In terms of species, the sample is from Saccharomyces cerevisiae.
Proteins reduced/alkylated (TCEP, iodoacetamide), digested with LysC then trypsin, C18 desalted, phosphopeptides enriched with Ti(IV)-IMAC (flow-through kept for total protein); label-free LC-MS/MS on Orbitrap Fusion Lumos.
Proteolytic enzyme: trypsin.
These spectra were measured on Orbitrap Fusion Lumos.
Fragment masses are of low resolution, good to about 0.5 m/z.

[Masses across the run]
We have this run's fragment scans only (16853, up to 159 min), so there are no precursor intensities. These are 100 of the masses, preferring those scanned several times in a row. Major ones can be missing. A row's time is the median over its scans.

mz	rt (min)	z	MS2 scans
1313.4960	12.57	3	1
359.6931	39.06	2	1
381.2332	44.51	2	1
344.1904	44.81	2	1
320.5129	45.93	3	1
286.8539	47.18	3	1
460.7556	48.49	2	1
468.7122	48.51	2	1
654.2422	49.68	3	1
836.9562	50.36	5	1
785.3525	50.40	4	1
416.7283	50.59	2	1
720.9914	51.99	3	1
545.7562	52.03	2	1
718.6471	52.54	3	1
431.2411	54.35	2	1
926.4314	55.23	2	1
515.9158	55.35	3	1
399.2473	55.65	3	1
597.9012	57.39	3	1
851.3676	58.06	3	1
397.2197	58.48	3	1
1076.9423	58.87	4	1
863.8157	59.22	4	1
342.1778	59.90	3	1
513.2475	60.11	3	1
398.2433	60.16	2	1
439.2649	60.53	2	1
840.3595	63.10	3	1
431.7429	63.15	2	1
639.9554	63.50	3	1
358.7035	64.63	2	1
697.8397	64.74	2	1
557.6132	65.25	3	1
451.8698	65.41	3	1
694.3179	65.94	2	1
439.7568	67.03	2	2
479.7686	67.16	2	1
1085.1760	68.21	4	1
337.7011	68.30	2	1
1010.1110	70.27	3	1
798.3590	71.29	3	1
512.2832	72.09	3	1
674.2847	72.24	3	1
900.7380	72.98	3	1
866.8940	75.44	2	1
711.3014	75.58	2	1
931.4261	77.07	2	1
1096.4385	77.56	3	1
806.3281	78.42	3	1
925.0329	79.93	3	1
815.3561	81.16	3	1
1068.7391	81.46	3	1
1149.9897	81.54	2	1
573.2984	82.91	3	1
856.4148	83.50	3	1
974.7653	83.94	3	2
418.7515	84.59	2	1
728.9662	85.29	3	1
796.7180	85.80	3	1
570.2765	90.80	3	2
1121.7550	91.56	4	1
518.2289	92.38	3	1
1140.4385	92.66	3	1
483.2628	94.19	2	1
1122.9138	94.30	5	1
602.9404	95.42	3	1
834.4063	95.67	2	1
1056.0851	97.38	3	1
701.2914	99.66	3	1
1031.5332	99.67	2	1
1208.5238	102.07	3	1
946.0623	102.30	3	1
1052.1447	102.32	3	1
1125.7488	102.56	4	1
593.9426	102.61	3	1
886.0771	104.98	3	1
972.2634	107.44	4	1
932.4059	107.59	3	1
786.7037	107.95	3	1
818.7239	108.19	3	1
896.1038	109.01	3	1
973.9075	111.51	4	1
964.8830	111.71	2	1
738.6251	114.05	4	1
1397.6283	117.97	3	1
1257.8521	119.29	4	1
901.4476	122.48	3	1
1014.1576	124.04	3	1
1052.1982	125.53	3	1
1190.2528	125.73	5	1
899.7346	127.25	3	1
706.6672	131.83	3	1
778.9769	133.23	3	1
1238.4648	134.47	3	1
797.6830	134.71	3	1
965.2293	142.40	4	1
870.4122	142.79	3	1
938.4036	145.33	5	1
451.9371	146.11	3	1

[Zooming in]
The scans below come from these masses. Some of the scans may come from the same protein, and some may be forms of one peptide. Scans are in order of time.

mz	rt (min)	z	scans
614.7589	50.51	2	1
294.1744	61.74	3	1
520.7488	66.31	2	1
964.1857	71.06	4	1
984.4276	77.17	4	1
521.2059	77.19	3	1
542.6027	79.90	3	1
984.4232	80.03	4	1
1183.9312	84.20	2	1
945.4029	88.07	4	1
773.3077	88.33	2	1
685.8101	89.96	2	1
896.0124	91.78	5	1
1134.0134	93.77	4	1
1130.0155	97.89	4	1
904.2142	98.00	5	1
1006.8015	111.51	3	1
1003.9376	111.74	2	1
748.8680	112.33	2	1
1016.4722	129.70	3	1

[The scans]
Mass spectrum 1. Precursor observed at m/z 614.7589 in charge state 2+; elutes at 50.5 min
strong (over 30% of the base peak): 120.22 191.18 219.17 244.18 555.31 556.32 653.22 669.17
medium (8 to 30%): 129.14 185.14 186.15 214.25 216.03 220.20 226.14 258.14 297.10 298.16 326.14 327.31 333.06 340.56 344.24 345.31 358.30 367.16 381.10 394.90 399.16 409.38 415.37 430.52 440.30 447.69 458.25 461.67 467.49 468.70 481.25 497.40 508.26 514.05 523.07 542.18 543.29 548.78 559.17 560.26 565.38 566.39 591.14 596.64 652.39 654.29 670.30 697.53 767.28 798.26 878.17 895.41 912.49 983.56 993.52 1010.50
Potential peptides: {"FANENPNS[Phospho]QK": "almost certain"}
Peak labels:
y1-H2O 129.14
a2 191.18
b2 219.17
y2-NH3 258.14
y5^2+ 327.31
b3 333.06
y3-H3PO4 344.24
y4-H3PO4 458.25
y5-H3PO4 555.31
b5-NH3 559.17
y5 653.22
y5 M+1 654.29
y6-H3PO4 669.17
y6-H3PO4 M+1 670.30
y6 767.28
y7-H3PO4 798.26
y8-H3PO4 912.49
y9-H3PO4 983.56
y8 1010.50

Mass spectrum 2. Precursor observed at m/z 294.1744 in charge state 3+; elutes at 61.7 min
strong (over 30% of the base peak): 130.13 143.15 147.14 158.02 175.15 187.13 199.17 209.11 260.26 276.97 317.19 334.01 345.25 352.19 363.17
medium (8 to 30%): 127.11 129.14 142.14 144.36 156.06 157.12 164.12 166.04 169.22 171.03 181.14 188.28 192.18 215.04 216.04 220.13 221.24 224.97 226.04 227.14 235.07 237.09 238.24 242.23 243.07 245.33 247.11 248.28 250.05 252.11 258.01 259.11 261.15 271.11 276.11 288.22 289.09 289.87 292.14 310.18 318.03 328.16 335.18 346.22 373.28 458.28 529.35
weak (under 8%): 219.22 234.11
Potential peptides: {"DVHAIGIR": "highly likely"}
Peak labels:
y1 175.15
a2 187.13
b2 215.04
y2 288.22
y6^2+ 334.01
y3 345.25
b3 352.19
y4 458.28
y5 529.35

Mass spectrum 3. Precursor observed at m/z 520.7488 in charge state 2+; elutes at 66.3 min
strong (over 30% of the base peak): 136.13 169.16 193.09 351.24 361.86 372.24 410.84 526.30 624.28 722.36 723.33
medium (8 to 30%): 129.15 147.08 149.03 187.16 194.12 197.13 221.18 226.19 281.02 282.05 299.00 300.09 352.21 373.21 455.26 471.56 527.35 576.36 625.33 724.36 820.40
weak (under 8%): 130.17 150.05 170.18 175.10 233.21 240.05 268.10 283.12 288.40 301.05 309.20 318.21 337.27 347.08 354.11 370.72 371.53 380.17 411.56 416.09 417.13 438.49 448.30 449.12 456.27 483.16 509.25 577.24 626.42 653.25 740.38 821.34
Potential peptides: {"GYPVAT[Phospho]PQK": "almost certain"}
Peak labels:
y1-H2O 129.15
immonium Y 136.13
y1 147.08
a2 193.09
b2 221.18
b3 318.21
y7-H3PO4^2+ 361.86
y3 372.24
y3 M+1 373.21
y7^2+ 410.84
b4 417.13
y4-H3PO4 455.26
y4-H3PO4 M+1 456.27
y5-H3PO4 526.30
y5-H3PO4 M+1 527.35
y5 624.28
y7-H3PO4 722.36
y6 723.33
y6 M+1 724.36
y7 820.40
y7 M+1 821.34

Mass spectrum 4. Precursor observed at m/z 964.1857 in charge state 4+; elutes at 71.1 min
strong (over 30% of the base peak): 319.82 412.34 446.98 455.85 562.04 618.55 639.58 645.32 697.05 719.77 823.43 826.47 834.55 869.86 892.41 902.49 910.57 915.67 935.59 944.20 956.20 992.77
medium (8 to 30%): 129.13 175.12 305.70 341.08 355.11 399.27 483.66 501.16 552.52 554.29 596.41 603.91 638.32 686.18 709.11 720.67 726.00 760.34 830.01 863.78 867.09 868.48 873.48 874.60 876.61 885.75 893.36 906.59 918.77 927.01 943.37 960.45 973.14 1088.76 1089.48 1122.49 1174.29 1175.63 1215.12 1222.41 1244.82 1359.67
Potential peptides: {"RAEGSHANSPDSSNSNGTTPISTKDS[Phospho]SSQLDNELNR": "about even", "RAEGSHANSPDSSNSNGTTPIS[Phospho]TKDSSSQLDNELNR": "less likely", "RAEGSHANSPDSSNSNGTTPIST[Phospho]KDSSSQLDNELNR": "less likely", "RAEGSHANSPDSSNSNGTTPISTKDSS[Phospho]SQLDNELNR": "less likely"}
The doubt is over which residue is modified.
Peak labels (best match):
a1 129.13
y1 175.12
b6^2+ 319.82
b7^2+ 355.11
b8^2+ 412.34
b9^2+ 455.85
b5 501.16
b11^2+ 562.04
b6 638.32
y5 645.32
y6 760.34
b8 823.43
y7 873.48
b18-H2O^2+ or y24-H2O^3+ 876.61
b18^2+ 885.75
b9-H2O 892.41
b9-H2O M+1 893.36
b9 910.57
b19-H2O^2+ 927.01
y17^2+ 992.77
y9 1088.76
b11 1122.49
y10 1175.63
y22^2+ 1222.41
y12-H3PO4 1359.67

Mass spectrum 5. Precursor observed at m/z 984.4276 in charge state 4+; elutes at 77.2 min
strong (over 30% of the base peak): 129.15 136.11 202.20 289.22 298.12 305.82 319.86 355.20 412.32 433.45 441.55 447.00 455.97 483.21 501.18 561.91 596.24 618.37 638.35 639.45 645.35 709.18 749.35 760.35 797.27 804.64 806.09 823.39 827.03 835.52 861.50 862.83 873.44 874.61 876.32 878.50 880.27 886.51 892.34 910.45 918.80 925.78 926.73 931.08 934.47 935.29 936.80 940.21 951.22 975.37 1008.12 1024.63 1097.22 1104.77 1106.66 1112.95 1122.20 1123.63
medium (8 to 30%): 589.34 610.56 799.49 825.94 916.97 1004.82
Potential peptides: no reliable match

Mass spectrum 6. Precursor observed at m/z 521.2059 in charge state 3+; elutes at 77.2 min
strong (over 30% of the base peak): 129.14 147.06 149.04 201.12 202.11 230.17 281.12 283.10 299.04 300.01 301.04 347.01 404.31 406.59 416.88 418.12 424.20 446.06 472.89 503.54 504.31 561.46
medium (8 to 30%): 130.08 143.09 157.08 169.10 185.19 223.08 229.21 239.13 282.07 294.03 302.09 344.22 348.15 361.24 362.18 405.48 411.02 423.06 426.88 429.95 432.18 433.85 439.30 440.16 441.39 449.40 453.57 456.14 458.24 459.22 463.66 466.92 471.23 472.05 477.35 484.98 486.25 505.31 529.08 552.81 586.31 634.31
Potential peptides: {"NDLDDVS[Phospho]HYEM[Oxidation]K": "almost certain"}
Peak labels:
y1-H2O 129.14
y1 147.06
b2 230.17
y2 294.03
y3 423.06
b4 458.24
y8^2+ 552.81
y4 586.31

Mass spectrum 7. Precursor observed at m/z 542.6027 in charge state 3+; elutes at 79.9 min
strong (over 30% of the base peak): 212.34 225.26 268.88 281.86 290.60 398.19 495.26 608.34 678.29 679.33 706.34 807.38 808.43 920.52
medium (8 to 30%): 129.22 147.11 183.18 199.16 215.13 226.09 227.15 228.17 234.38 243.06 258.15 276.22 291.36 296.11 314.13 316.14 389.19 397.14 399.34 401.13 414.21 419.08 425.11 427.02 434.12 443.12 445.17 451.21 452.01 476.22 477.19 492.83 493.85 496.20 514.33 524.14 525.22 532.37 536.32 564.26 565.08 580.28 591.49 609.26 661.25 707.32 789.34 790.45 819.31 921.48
Potential peptides: {"RATS[Phospho]PLLESDSIEK": "more likely than not", "RAT[Phospho]SPLLESDSIEK": "less likely"}
The doubt is over which residue is modified.
Peak labels (best match):
y1 147.11
y2-H2O 258.15
y2 276.22
y5^2+ 296.11
y3 389.19
b4-H3PO4 398.19
b4-H3PO4 M+1 399.34
y4 476.22
b5-H3PO4 495.26
b6-H3PO4 608.34
b6-H3PO4 M+1 609.26
y6 678.29
y6 M+1 679.33
b6 706.34
b6 M+1 707.32
y7 807.38
y7 M+1 808.43
y8 920.52
y8 M+1 921.48

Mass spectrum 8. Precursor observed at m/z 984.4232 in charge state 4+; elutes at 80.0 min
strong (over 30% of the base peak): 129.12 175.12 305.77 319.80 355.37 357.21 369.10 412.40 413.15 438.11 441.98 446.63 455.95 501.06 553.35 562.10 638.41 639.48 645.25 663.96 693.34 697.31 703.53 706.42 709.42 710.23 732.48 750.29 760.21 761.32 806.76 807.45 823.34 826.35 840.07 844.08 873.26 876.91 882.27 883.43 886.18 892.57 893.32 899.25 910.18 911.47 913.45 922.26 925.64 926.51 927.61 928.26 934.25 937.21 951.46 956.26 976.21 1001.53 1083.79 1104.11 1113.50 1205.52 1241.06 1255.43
Potential peptides: {"RAEGSHANSPDSSNSN[Deamidated]GT[Phospho]TPISTKDSS[Phospho]SQLDNELNR": "about even", "RAEGSHANSPDSSN[Deamidated]SNGT[Phospho]TPISTKDSS[Phospho]SQLDNELNR": "less likely"}
Peak labels (best match):
a1 129.12
y1 175.12
b6^2+ 319.80
b7^2+ 355.37
b3 357.21
b8^2+ 412.40
b9^2+ 455.95
y5 645.25
b7 709.42
y6 760.21
b16^2+ 806.76
b8 823.34
y7 873.26
b19-H3PO4^2+ 927.61
b19^2+ or b20-H3PO4^2+ 976.21
y8 1001.53
y10 1255.43

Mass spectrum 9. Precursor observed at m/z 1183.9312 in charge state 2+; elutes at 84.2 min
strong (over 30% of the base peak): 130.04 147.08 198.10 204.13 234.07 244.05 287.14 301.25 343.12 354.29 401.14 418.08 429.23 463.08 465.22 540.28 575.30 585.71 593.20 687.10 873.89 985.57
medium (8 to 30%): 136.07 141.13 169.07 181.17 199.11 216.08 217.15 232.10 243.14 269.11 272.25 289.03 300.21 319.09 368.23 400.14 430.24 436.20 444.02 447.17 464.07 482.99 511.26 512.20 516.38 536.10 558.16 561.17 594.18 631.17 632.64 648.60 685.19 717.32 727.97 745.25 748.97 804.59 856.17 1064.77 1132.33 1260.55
Potential peptides: {"GGANYDS[Phospho]DEEEQGGEGVQC[Carbamidomethyl]ASQ": "about even", "GGANY[Phospho]DSDEEEQGGEGVQC[Carbamidomethyl]ASQ": "less likely"}
The doubt is over which residue is modified.
Peak labels (best match):
y1-NH3 130.04
immonium Y 136.07
y1 147.08
b3-NH3 169.07
y2-H2O 216.08
y2 234.07
y3-H2O 287.14
b4 300.21
y4-H2O 447.17
b5 463.08
y4 465.22
b6-NH3 561.17
y5 593.20
b7 745.25

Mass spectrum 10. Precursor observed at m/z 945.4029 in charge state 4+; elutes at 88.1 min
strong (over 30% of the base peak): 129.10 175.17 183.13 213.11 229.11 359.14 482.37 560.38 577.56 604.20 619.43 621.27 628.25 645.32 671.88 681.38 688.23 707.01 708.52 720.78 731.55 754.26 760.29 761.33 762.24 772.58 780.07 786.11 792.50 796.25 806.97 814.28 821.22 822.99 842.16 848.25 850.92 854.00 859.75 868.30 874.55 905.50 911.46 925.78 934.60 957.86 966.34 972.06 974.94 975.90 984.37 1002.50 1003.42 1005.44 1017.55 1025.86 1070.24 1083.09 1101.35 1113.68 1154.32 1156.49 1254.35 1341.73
Potential peptides: no peptide assigned

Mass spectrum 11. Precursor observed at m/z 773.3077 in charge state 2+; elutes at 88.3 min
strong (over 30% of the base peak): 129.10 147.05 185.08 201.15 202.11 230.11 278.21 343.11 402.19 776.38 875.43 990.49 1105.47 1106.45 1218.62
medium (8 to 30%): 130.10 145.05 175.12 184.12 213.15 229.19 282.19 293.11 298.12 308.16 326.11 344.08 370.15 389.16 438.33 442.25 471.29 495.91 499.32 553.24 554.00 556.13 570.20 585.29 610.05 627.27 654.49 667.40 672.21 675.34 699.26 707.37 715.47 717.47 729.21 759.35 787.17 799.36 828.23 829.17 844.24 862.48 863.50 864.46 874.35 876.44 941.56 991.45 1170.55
Relative to scan 6, this peptide measures about 16.00 Da lighter. The peaks in common include scan 6's b2 and y1. Moved by the same mass: scan 6's y2 to 278.21, y4 to 570.20.
Potential peptides: {"NDLDDVS[Phospho]HYEMK": "almost certain"}
Peak labels:
y1-H2O 129.10
y1 147.05
a2 202.11
b2 230.11
y2 278.21
b3-NH3 326.11
b3 343.11
y3-H2O 389.16
y8-H3PO4^2+ 495.91
y4-NH3 or y9-H3PO4^2+ 553.24
b5-NH3 556.13
y4 570.20
y11-H3PO4^2+ 667.40
b6 672.21
y5 707.37
y6-H3PO4 776.38
y6 874.35
y7-H3PO4 875.43
y7-H3PO4 M+1 876.44
y8-H3PO4 990.49
y8-H3PO4 M+1 991.45
y9-H3PO4 1105.47
y9-H3PO4 M+1 1106.45
y10-H3PO4 1218.62

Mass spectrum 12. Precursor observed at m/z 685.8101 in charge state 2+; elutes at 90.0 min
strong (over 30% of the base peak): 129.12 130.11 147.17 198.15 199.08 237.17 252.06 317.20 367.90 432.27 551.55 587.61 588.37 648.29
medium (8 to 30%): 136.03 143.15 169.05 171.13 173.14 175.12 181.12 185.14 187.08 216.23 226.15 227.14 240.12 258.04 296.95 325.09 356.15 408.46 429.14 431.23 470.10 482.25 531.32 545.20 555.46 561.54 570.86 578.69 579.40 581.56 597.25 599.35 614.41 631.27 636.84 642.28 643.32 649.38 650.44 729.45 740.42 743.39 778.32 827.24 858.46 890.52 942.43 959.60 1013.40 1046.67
Potential peptides: {"KSS[Phospho]YIT[Phospho]VDGIK": "more likely than not", "KS[Phospho]SYIT[Phospho]VDGIK": "less likely", "KSS[Phospho]Y[Phospho]ITVDGIK": "less likely", "KSSY[Phospho]IT[Phospho]VDGIK": "less likely"}
The doubt is over which residue is modified.
Peak labels (best match):
y1-H2O 129.12
immonium Y 136.03
y1 147.17
b2-H2O 198.15
b2-NH3 199.08
b2 216.23
y3 317.20
y4 432.27
y5 531.32
y6-H3PO4 614.41
p-H3PO4^2+ 636.84
b5-NH3 642.28
y8-H3PO4 890.52
b9-H3PO4 1013.40

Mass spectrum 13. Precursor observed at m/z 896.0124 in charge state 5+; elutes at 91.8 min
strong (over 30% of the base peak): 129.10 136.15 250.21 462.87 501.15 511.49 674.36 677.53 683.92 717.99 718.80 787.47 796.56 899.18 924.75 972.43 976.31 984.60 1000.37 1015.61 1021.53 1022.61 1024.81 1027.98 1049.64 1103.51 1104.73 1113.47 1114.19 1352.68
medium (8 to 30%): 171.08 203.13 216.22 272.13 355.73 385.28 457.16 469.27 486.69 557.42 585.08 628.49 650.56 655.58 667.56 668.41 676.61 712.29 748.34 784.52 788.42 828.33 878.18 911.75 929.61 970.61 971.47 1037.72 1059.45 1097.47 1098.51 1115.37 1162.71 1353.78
Potential peptides: {"SDT[Phospho]EKDKDVPMVDSHEATEEPPTTSTNTPSFPHLAQEQAK isolated at M+1": "about even", "S[Phospho]DTEKDKDVPMVDSHEATEEPPTTSTNTPSFPHLAQEQAK isolated at M+1": "less likely"}
The doubt is over which residue is modified.
Peak labels (best match):
y1-H2O 129.10
b2 203.13
b5-H3PO4^2+ 272.13
y4-H2O 457.16
y8^2+ 462.87
y9^2+ 511.49
y10^2+ 585.08
y11^2+ 628.49
y6 674.36
y14^2+ 784.52
y7 787.47
y7 M+1 788.42
y8 924.75
b18-H3PO4^2+ 984.60
y9 1021.53
y9 M+1 1022.61
y19^2+ 1027.98
b30^3+ 1103.51
b20-H3PO4^2+ 1113.47
b20^2+ 1162.71
y12 1352.68
y12 M+1 1353.78

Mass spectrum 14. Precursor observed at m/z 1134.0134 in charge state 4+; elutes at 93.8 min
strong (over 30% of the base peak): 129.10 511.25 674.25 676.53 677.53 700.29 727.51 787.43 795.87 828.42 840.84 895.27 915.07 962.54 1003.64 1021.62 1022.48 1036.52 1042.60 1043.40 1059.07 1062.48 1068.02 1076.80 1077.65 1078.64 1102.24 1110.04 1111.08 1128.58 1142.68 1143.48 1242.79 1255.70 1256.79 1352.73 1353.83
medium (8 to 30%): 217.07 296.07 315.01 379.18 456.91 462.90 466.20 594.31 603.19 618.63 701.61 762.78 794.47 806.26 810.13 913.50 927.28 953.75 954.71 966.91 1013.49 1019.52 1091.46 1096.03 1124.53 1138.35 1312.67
Potential peptides: {"[Acetyl]-S[Phospho]DTEKDKDVPM[Oxidation]VDSHEATEEPPTTSTNTPSFPHLAQEQAK": "about even", "[Acetyl]-SDT[Phospho]EKDKDVPM[Oxidation]VDSHEATEEPPTTSTNTPSFPHLAQEQAK": "less likely"}
The doubt is over which residue is modified.
Peak labels (best match):
y1-H2O 129.10
y8^2+ 462.90
y5 603.19
y6 674.25
b6-H3PO4 700.29
y13^2+ 727.51
y7 787.43
b14-H3PO4^2+ or b21-H3PO4^3+ 794.47
b7-H3PO4 828.42
b18-H3PO4^2+ or a8 1013.49
y9 1021.62
y9 M+1 1022.48
b18^2+ 1062.48
y20^2+ 1076.80
b20-H3PO4^2+ 1142.68
y11 1255.70
y12 1352.73
y12 M+1 1353.83

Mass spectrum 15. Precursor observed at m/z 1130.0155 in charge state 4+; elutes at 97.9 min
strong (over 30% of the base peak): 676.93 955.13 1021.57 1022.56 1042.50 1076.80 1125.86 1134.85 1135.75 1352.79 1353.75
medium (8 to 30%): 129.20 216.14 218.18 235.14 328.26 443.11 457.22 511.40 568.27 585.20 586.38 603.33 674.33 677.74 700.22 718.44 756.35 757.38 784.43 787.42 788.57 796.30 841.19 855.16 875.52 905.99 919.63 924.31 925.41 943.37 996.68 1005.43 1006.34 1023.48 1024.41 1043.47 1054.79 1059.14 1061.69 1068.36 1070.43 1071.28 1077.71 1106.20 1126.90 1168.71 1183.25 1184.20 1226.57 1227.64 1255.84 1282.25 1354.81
Potential peptides: {"[Acetyl]-S[Phospho]DTEKDKDVPMVDSHEATEEPPTTSTNTPSFPHLAQEQAK": "about even", "[Acetyl]-SDT[Phospho]EKDKDVPMVDSHEATEEPPTTSTNTPSFPHLAQEQAK": "about even"}
The doubt is over which residue is modified.
Peak labels (best match):
y1-H2O 129.20
y2 218.18
y3-H2O 328.26
b4-H3PO4 or y4-H2O 457.22
y9^2+ 511.40
y5 603.33
y6 674.33
y12^2+ 676.93
b6-H3PO4 700.22
y14^2+ 784.43
y7 787.42
b15-H3PO4^2+ or b23-H3PO4^3+ 855.16
b16-H3PO4^2+ 919.63
b8-H3PO4 943.37
b17-H3PO4^2+ 955.13
b18-H3PO4^2+ 1005.43
y9 1021.57
y9 M+1 1022.56
b9-H3PO4 1042.50
b9-H3PO4 M+1 1043.47
y20^2+ 1076.80
p-H2O^4+ 1125.86
b20-H3PO4^2+ 1134.85
y10 1168.71
b21-H3PO4^2+ or b20^2+ 1183.25
b23-H3PO4^2+ or b34^3+ 1282.25
y12 1352.79
y12 M+1 1353.75

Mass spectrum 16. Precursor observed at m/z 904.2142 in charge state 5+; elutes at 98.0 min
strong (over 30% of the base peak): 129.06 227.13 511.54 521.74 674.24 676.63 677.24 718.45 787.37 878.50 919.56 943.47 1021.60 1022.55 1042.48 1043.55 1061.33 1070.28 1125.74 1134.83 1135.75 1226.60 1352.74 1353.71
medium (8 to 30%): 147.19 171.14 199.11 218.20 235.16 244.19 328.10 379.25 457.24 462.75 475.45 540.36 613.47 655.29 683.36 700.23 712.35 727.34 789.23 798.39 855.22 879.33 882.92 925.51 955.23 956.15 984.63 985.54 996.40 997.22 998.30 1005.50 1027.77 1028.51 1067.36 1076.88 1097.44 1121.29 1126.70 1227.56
Potential peptides: {"[Acetyl]-S[Phospho]DTEKDKDVPMVDSHEATEEPPTTSTNTPSFPHLAQEQAK": "more likely than not", "[Acetyl]-SDT[Phospho]EKDKDVPMVDSHEATEEPPTTSTNTPSFPHLAQEQAK": "less likely"}
The doubt is over which residue is modified.
Peak labels (best match):
y1-H2O 129.06
y1 147.19
y2 218.20
b2-H3PO4 227.13
b3-H3PO4 or y3-H2O 328.10
b4-H3PO4 or y4-H2O 457.24
y8^2+ 462.75
y4 475.45
y9^2+ 511.54
a5 655.29
y6 674.24
b5 683.36
b6-H3PO4 700.23
y20^3+ 718.45
y13^2+ 727.34
y7 787.37
b6 798.39
b15-H3PO4^2+ or b23-H3PO4^3+ 855.22
y16^2+ 878.50
b16-H3PO4^2+ 919.56
b8-H3PO4 943.47
b17-H3PO4^2+ 955.23
b18-H3PO4^2+ 1005.50
y9 1021.60
y9 M+1 1022.55
b9-H3PO4 1042.48
b9-H3PO4 M+1 1043.55
b19-H3PO4^2+ 1070.28
y20^2+ 1076.88
b20-H3PO4^2+ 1134.83
y12 1352.74
y12 M+1 1353.71

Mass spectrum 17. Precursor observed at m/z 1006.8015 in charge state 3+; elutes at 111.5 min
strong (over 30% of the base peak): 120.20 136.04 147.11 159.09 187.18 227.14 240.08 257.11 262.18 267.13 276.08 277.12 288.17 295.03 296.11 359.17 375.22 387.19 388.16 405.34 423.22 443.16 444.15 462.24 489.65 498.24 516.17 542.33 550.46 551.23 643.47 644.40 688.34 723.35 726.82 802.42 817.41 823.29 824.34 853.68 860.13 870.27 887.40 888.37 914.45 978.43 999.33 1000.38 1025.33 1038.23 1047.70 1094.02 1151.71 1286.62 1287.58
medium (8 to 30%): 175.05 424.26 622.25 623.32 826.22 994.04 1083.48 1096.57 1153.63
Potential peptides: {"FFQQFEPSEEPTS[Phospho]PTRQVNPESLDK isolated at M+1": "highly likely", "FFQQFEPSEEPT[Phospho]SPTRQVNPESLDK isolated at M+1": "less likely", "FFQQFEPSEEPTSPT[Phospho]RQVNPESLDK isolated at M+1": "less likely"}
The doubt is over which residue is modified.
Peak labels (best match):
immonium F 120.20
y1 147.11
y2 262.18
a2 267.13
b2 295.03
y3 375.22
b3 423.22
y4 462.24
b4 551.23
y6 688.34
y7 802.42
y21^3+ 823.29
y14^2+ or y15-H3PO4^2+ 826.22
y18^2+ 1047.70
y11 1286.62

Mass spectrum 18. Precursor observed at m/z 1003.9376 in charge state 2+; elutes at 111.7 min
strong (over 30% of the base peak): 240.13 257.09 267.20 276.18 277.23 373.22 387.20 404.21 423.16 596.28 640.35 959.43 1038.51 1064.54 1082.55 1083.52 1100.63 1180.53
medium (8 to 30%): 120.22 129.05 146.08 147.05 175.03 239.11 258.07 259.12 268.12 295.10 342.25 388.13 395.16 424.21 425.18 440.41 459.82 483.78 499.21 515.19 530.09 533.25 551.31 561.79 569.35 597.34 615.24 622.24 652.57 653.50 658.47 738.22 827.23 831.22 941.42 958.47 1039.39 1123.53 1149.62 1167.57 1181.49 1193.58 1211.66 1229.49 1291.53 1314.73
Potential peptides: {"FFQQFEPSEEPTS[Phospho]PTR": "more likely than not", "FFQQFEPSEEPT[Phospho]SPTR": "less likely"}
The doubt is over which residue is modified.
Peak labels (best match):
y1 175.03
a2 267.20
y2 276.18
b2 295.10
y3 373.22
a3 395.16
b3 423.16
b4-H2O 533.25
b4 551.31
y6-H3PO4 640.35
y6 738.22
y10-H3PO4 1082.55
b9-NH3 1123.53
y10 1180.53
y10 M+1 1181.49
y11-H3PO4 1211.66
y11-H2O 1291.53

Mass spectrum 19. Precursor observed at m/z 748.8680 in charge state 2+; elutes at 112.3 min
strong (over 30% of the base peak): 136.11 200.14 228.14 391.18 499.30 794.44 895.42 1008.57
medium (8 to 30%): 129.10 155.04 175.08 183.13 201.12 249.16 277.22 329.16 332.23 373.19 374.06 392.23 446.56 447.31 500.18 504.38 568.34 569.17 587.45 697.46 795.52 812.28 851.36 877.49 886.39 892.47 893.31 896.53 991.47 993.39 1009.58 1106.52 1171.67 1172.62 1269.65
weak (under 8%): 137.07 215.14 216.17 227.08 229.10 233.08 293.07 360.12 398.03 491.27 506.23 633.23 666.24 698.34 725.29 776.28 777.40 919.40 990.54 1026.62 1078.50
Potential peptides: {"NLYLTPES[Phospho]PLNR": "almost certain"}
Peak labels:
immonium Y 136.11
y1 175.08
a2 200.14
b2 228.14
b3-H2O 373.19
b3-NH3 374.06
b3 391.18
b3 M+1 392.23
y4 499.30
y4 M+1 500.18
b4 504.38
y5-H3PO4 568.34
b5-H2O 587.45
y5 666.24
y6-H3PO4 697.46
y6-H2O 777.40
y7-H3PO4 794.44
y7-H3PO4 M+1 795.52
y7 892.47
y7 M+1 893.31
y8-H3PO4 895.42
y8-H3PO4 M+1 896.53
y8 993.39
y9-H3PO4 1008.57
y9-H3PO4 M+1 1009.58
b9-NH3 1078.50
y9 1106.52
y10-H3PO4 1171.67
y10-H3PO4 M+1 1172.62
y10 1269.65

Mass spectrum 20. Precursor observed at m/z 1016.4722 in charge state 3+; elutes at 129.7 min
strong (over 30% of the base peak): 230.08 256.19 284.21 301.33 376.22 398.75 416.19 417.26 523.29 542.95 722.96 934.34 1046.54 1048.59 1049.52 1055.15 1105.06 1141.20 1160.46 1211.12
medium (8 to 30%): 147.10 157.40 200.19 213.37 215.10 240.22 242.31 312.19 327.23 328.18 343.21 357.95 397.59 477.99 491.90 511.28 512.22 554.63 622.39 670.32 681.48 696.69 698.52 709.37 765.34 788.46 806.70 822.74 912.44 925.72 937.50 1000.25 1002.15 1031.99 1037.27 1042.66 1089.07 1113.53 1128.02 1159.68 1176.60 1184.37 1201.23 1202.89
Potential peptides: {"DNADLPVDPYHLS[Phospho]PQQQPSNNLFGSGR isolated at M+1": "more likely than not", "DNADLPVDPY[Phospho]HLSPQQQPSNNLFGSGR isolated at M+1": "less likely"}
The doubt is over which residue is modified.
Peak labels (best match):
y2-NH3 215.10
b2 230.08
y4 376.22
b4 416.19
b5-H2O 511.28
b5-NH3 512.22
y5 523.29
y14^2+ 765.34
b9 937.50
b17^2+ 1000.25
y10 1048.59
y10 M+1 1049.52
y11 1176.60
y21^2+ 1211.12

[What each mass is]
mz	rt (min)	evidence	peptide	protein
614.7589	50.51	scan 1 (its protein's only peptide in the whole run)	FANENPNS[Phospho]QK	RFA1 (rests on one peptide)
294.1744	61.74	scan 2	DVHAIGIR	SER33 (or a close relative)
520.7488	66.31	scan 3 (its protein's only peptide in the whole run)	GYPVAT[Phospho]PQK	TYS1 (rests on one peptide)
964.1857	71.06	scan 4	RAEGSHANSPDSSNSNGTTPISTKDS[Phospho]SSQLDNELNR (site uncertain)	GNP1
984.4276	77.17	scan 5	unknown	-
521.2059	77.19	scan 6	NDLDDVS[Phospho]HYEM[Oxidation]K	GNP1
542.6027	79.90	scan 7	RATS[Phospho]PLLESDSIEK (site uncertain)	PUP2
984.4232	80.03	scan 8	RAEGSHANSPDSSNSN[Deamidated]GT[Phospho]TPISTKDSS[Phospho]SQLDNELNR (uncertain)	GNP1
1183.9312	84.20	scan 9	GGANYDS[Phospho]DEEEQGGEGVQC[Carbamidomethyl]ASQ (site uncertain)	YDJ1
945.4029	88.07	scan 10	unknown	-
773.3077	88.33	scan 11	NDLDDVS[Phospho]HYEMK	GNP1
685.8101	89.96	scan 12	KSS[Phospho]YIT[Phospho]VDGIK (site uncertain)	GNP1
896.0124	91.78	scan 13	SDT[Phospho]EKDKDVPMVDSHEATEEPPTTSTNTPSFPHLAQEQAK isolated at M+1 (site uncertain)	RSC8
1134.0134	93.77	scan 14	[Acetyl]-S[Phospho]DTEKDKDVPM[Oxidation]VDSHEATEEPPTTSTNTPSFPHLAQEQAK (uncertain)	RSC8, if the peptide is right
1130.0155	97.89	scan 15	[Acetyl]-S[Phospho]DTEKDKDVPMVDSHEATEEPPTTSTNTPSFPHLAQEQAK (site uncertain)	RSC8
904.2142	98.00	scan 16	[Acetyl]-S[Phospho]DTEKDKDVPMVDSHEATEEPPTTSTNTPSFPHLAQEQAK (site uncertain)	RSC8
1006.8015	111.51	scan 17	FFQQFEPSEEPTS[Phospho]PTRQVNPESLDK isolated at M+1 (site uncertain)	FIR1
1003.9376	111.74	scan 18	FFQQFEPSEEPTS[Phospho]PTR (site uncertain)	FIR1
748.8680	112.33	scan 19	NLYLTPES[Phospho]PLNR	FIR1
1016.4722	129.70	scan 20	DNADLPVDPYHLS[Phospho]PQQQPSNNLFGSGR isolated at M+1 (site uncertain)	CHS2

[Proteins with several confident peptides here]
- Scans 4, 6, 8, 11 and 12: 3 peptides of High-affinity glutamine permease (GNP1, P48813). These scans cover residues 23-34 and 86-132 of its 663 residues.
- Scans 17, 18 and 19: 3 peptides of Factor interacting with REF2 (FIR1, P40020). These scans cover residues 218-229 and 387-411 of its 876 residues.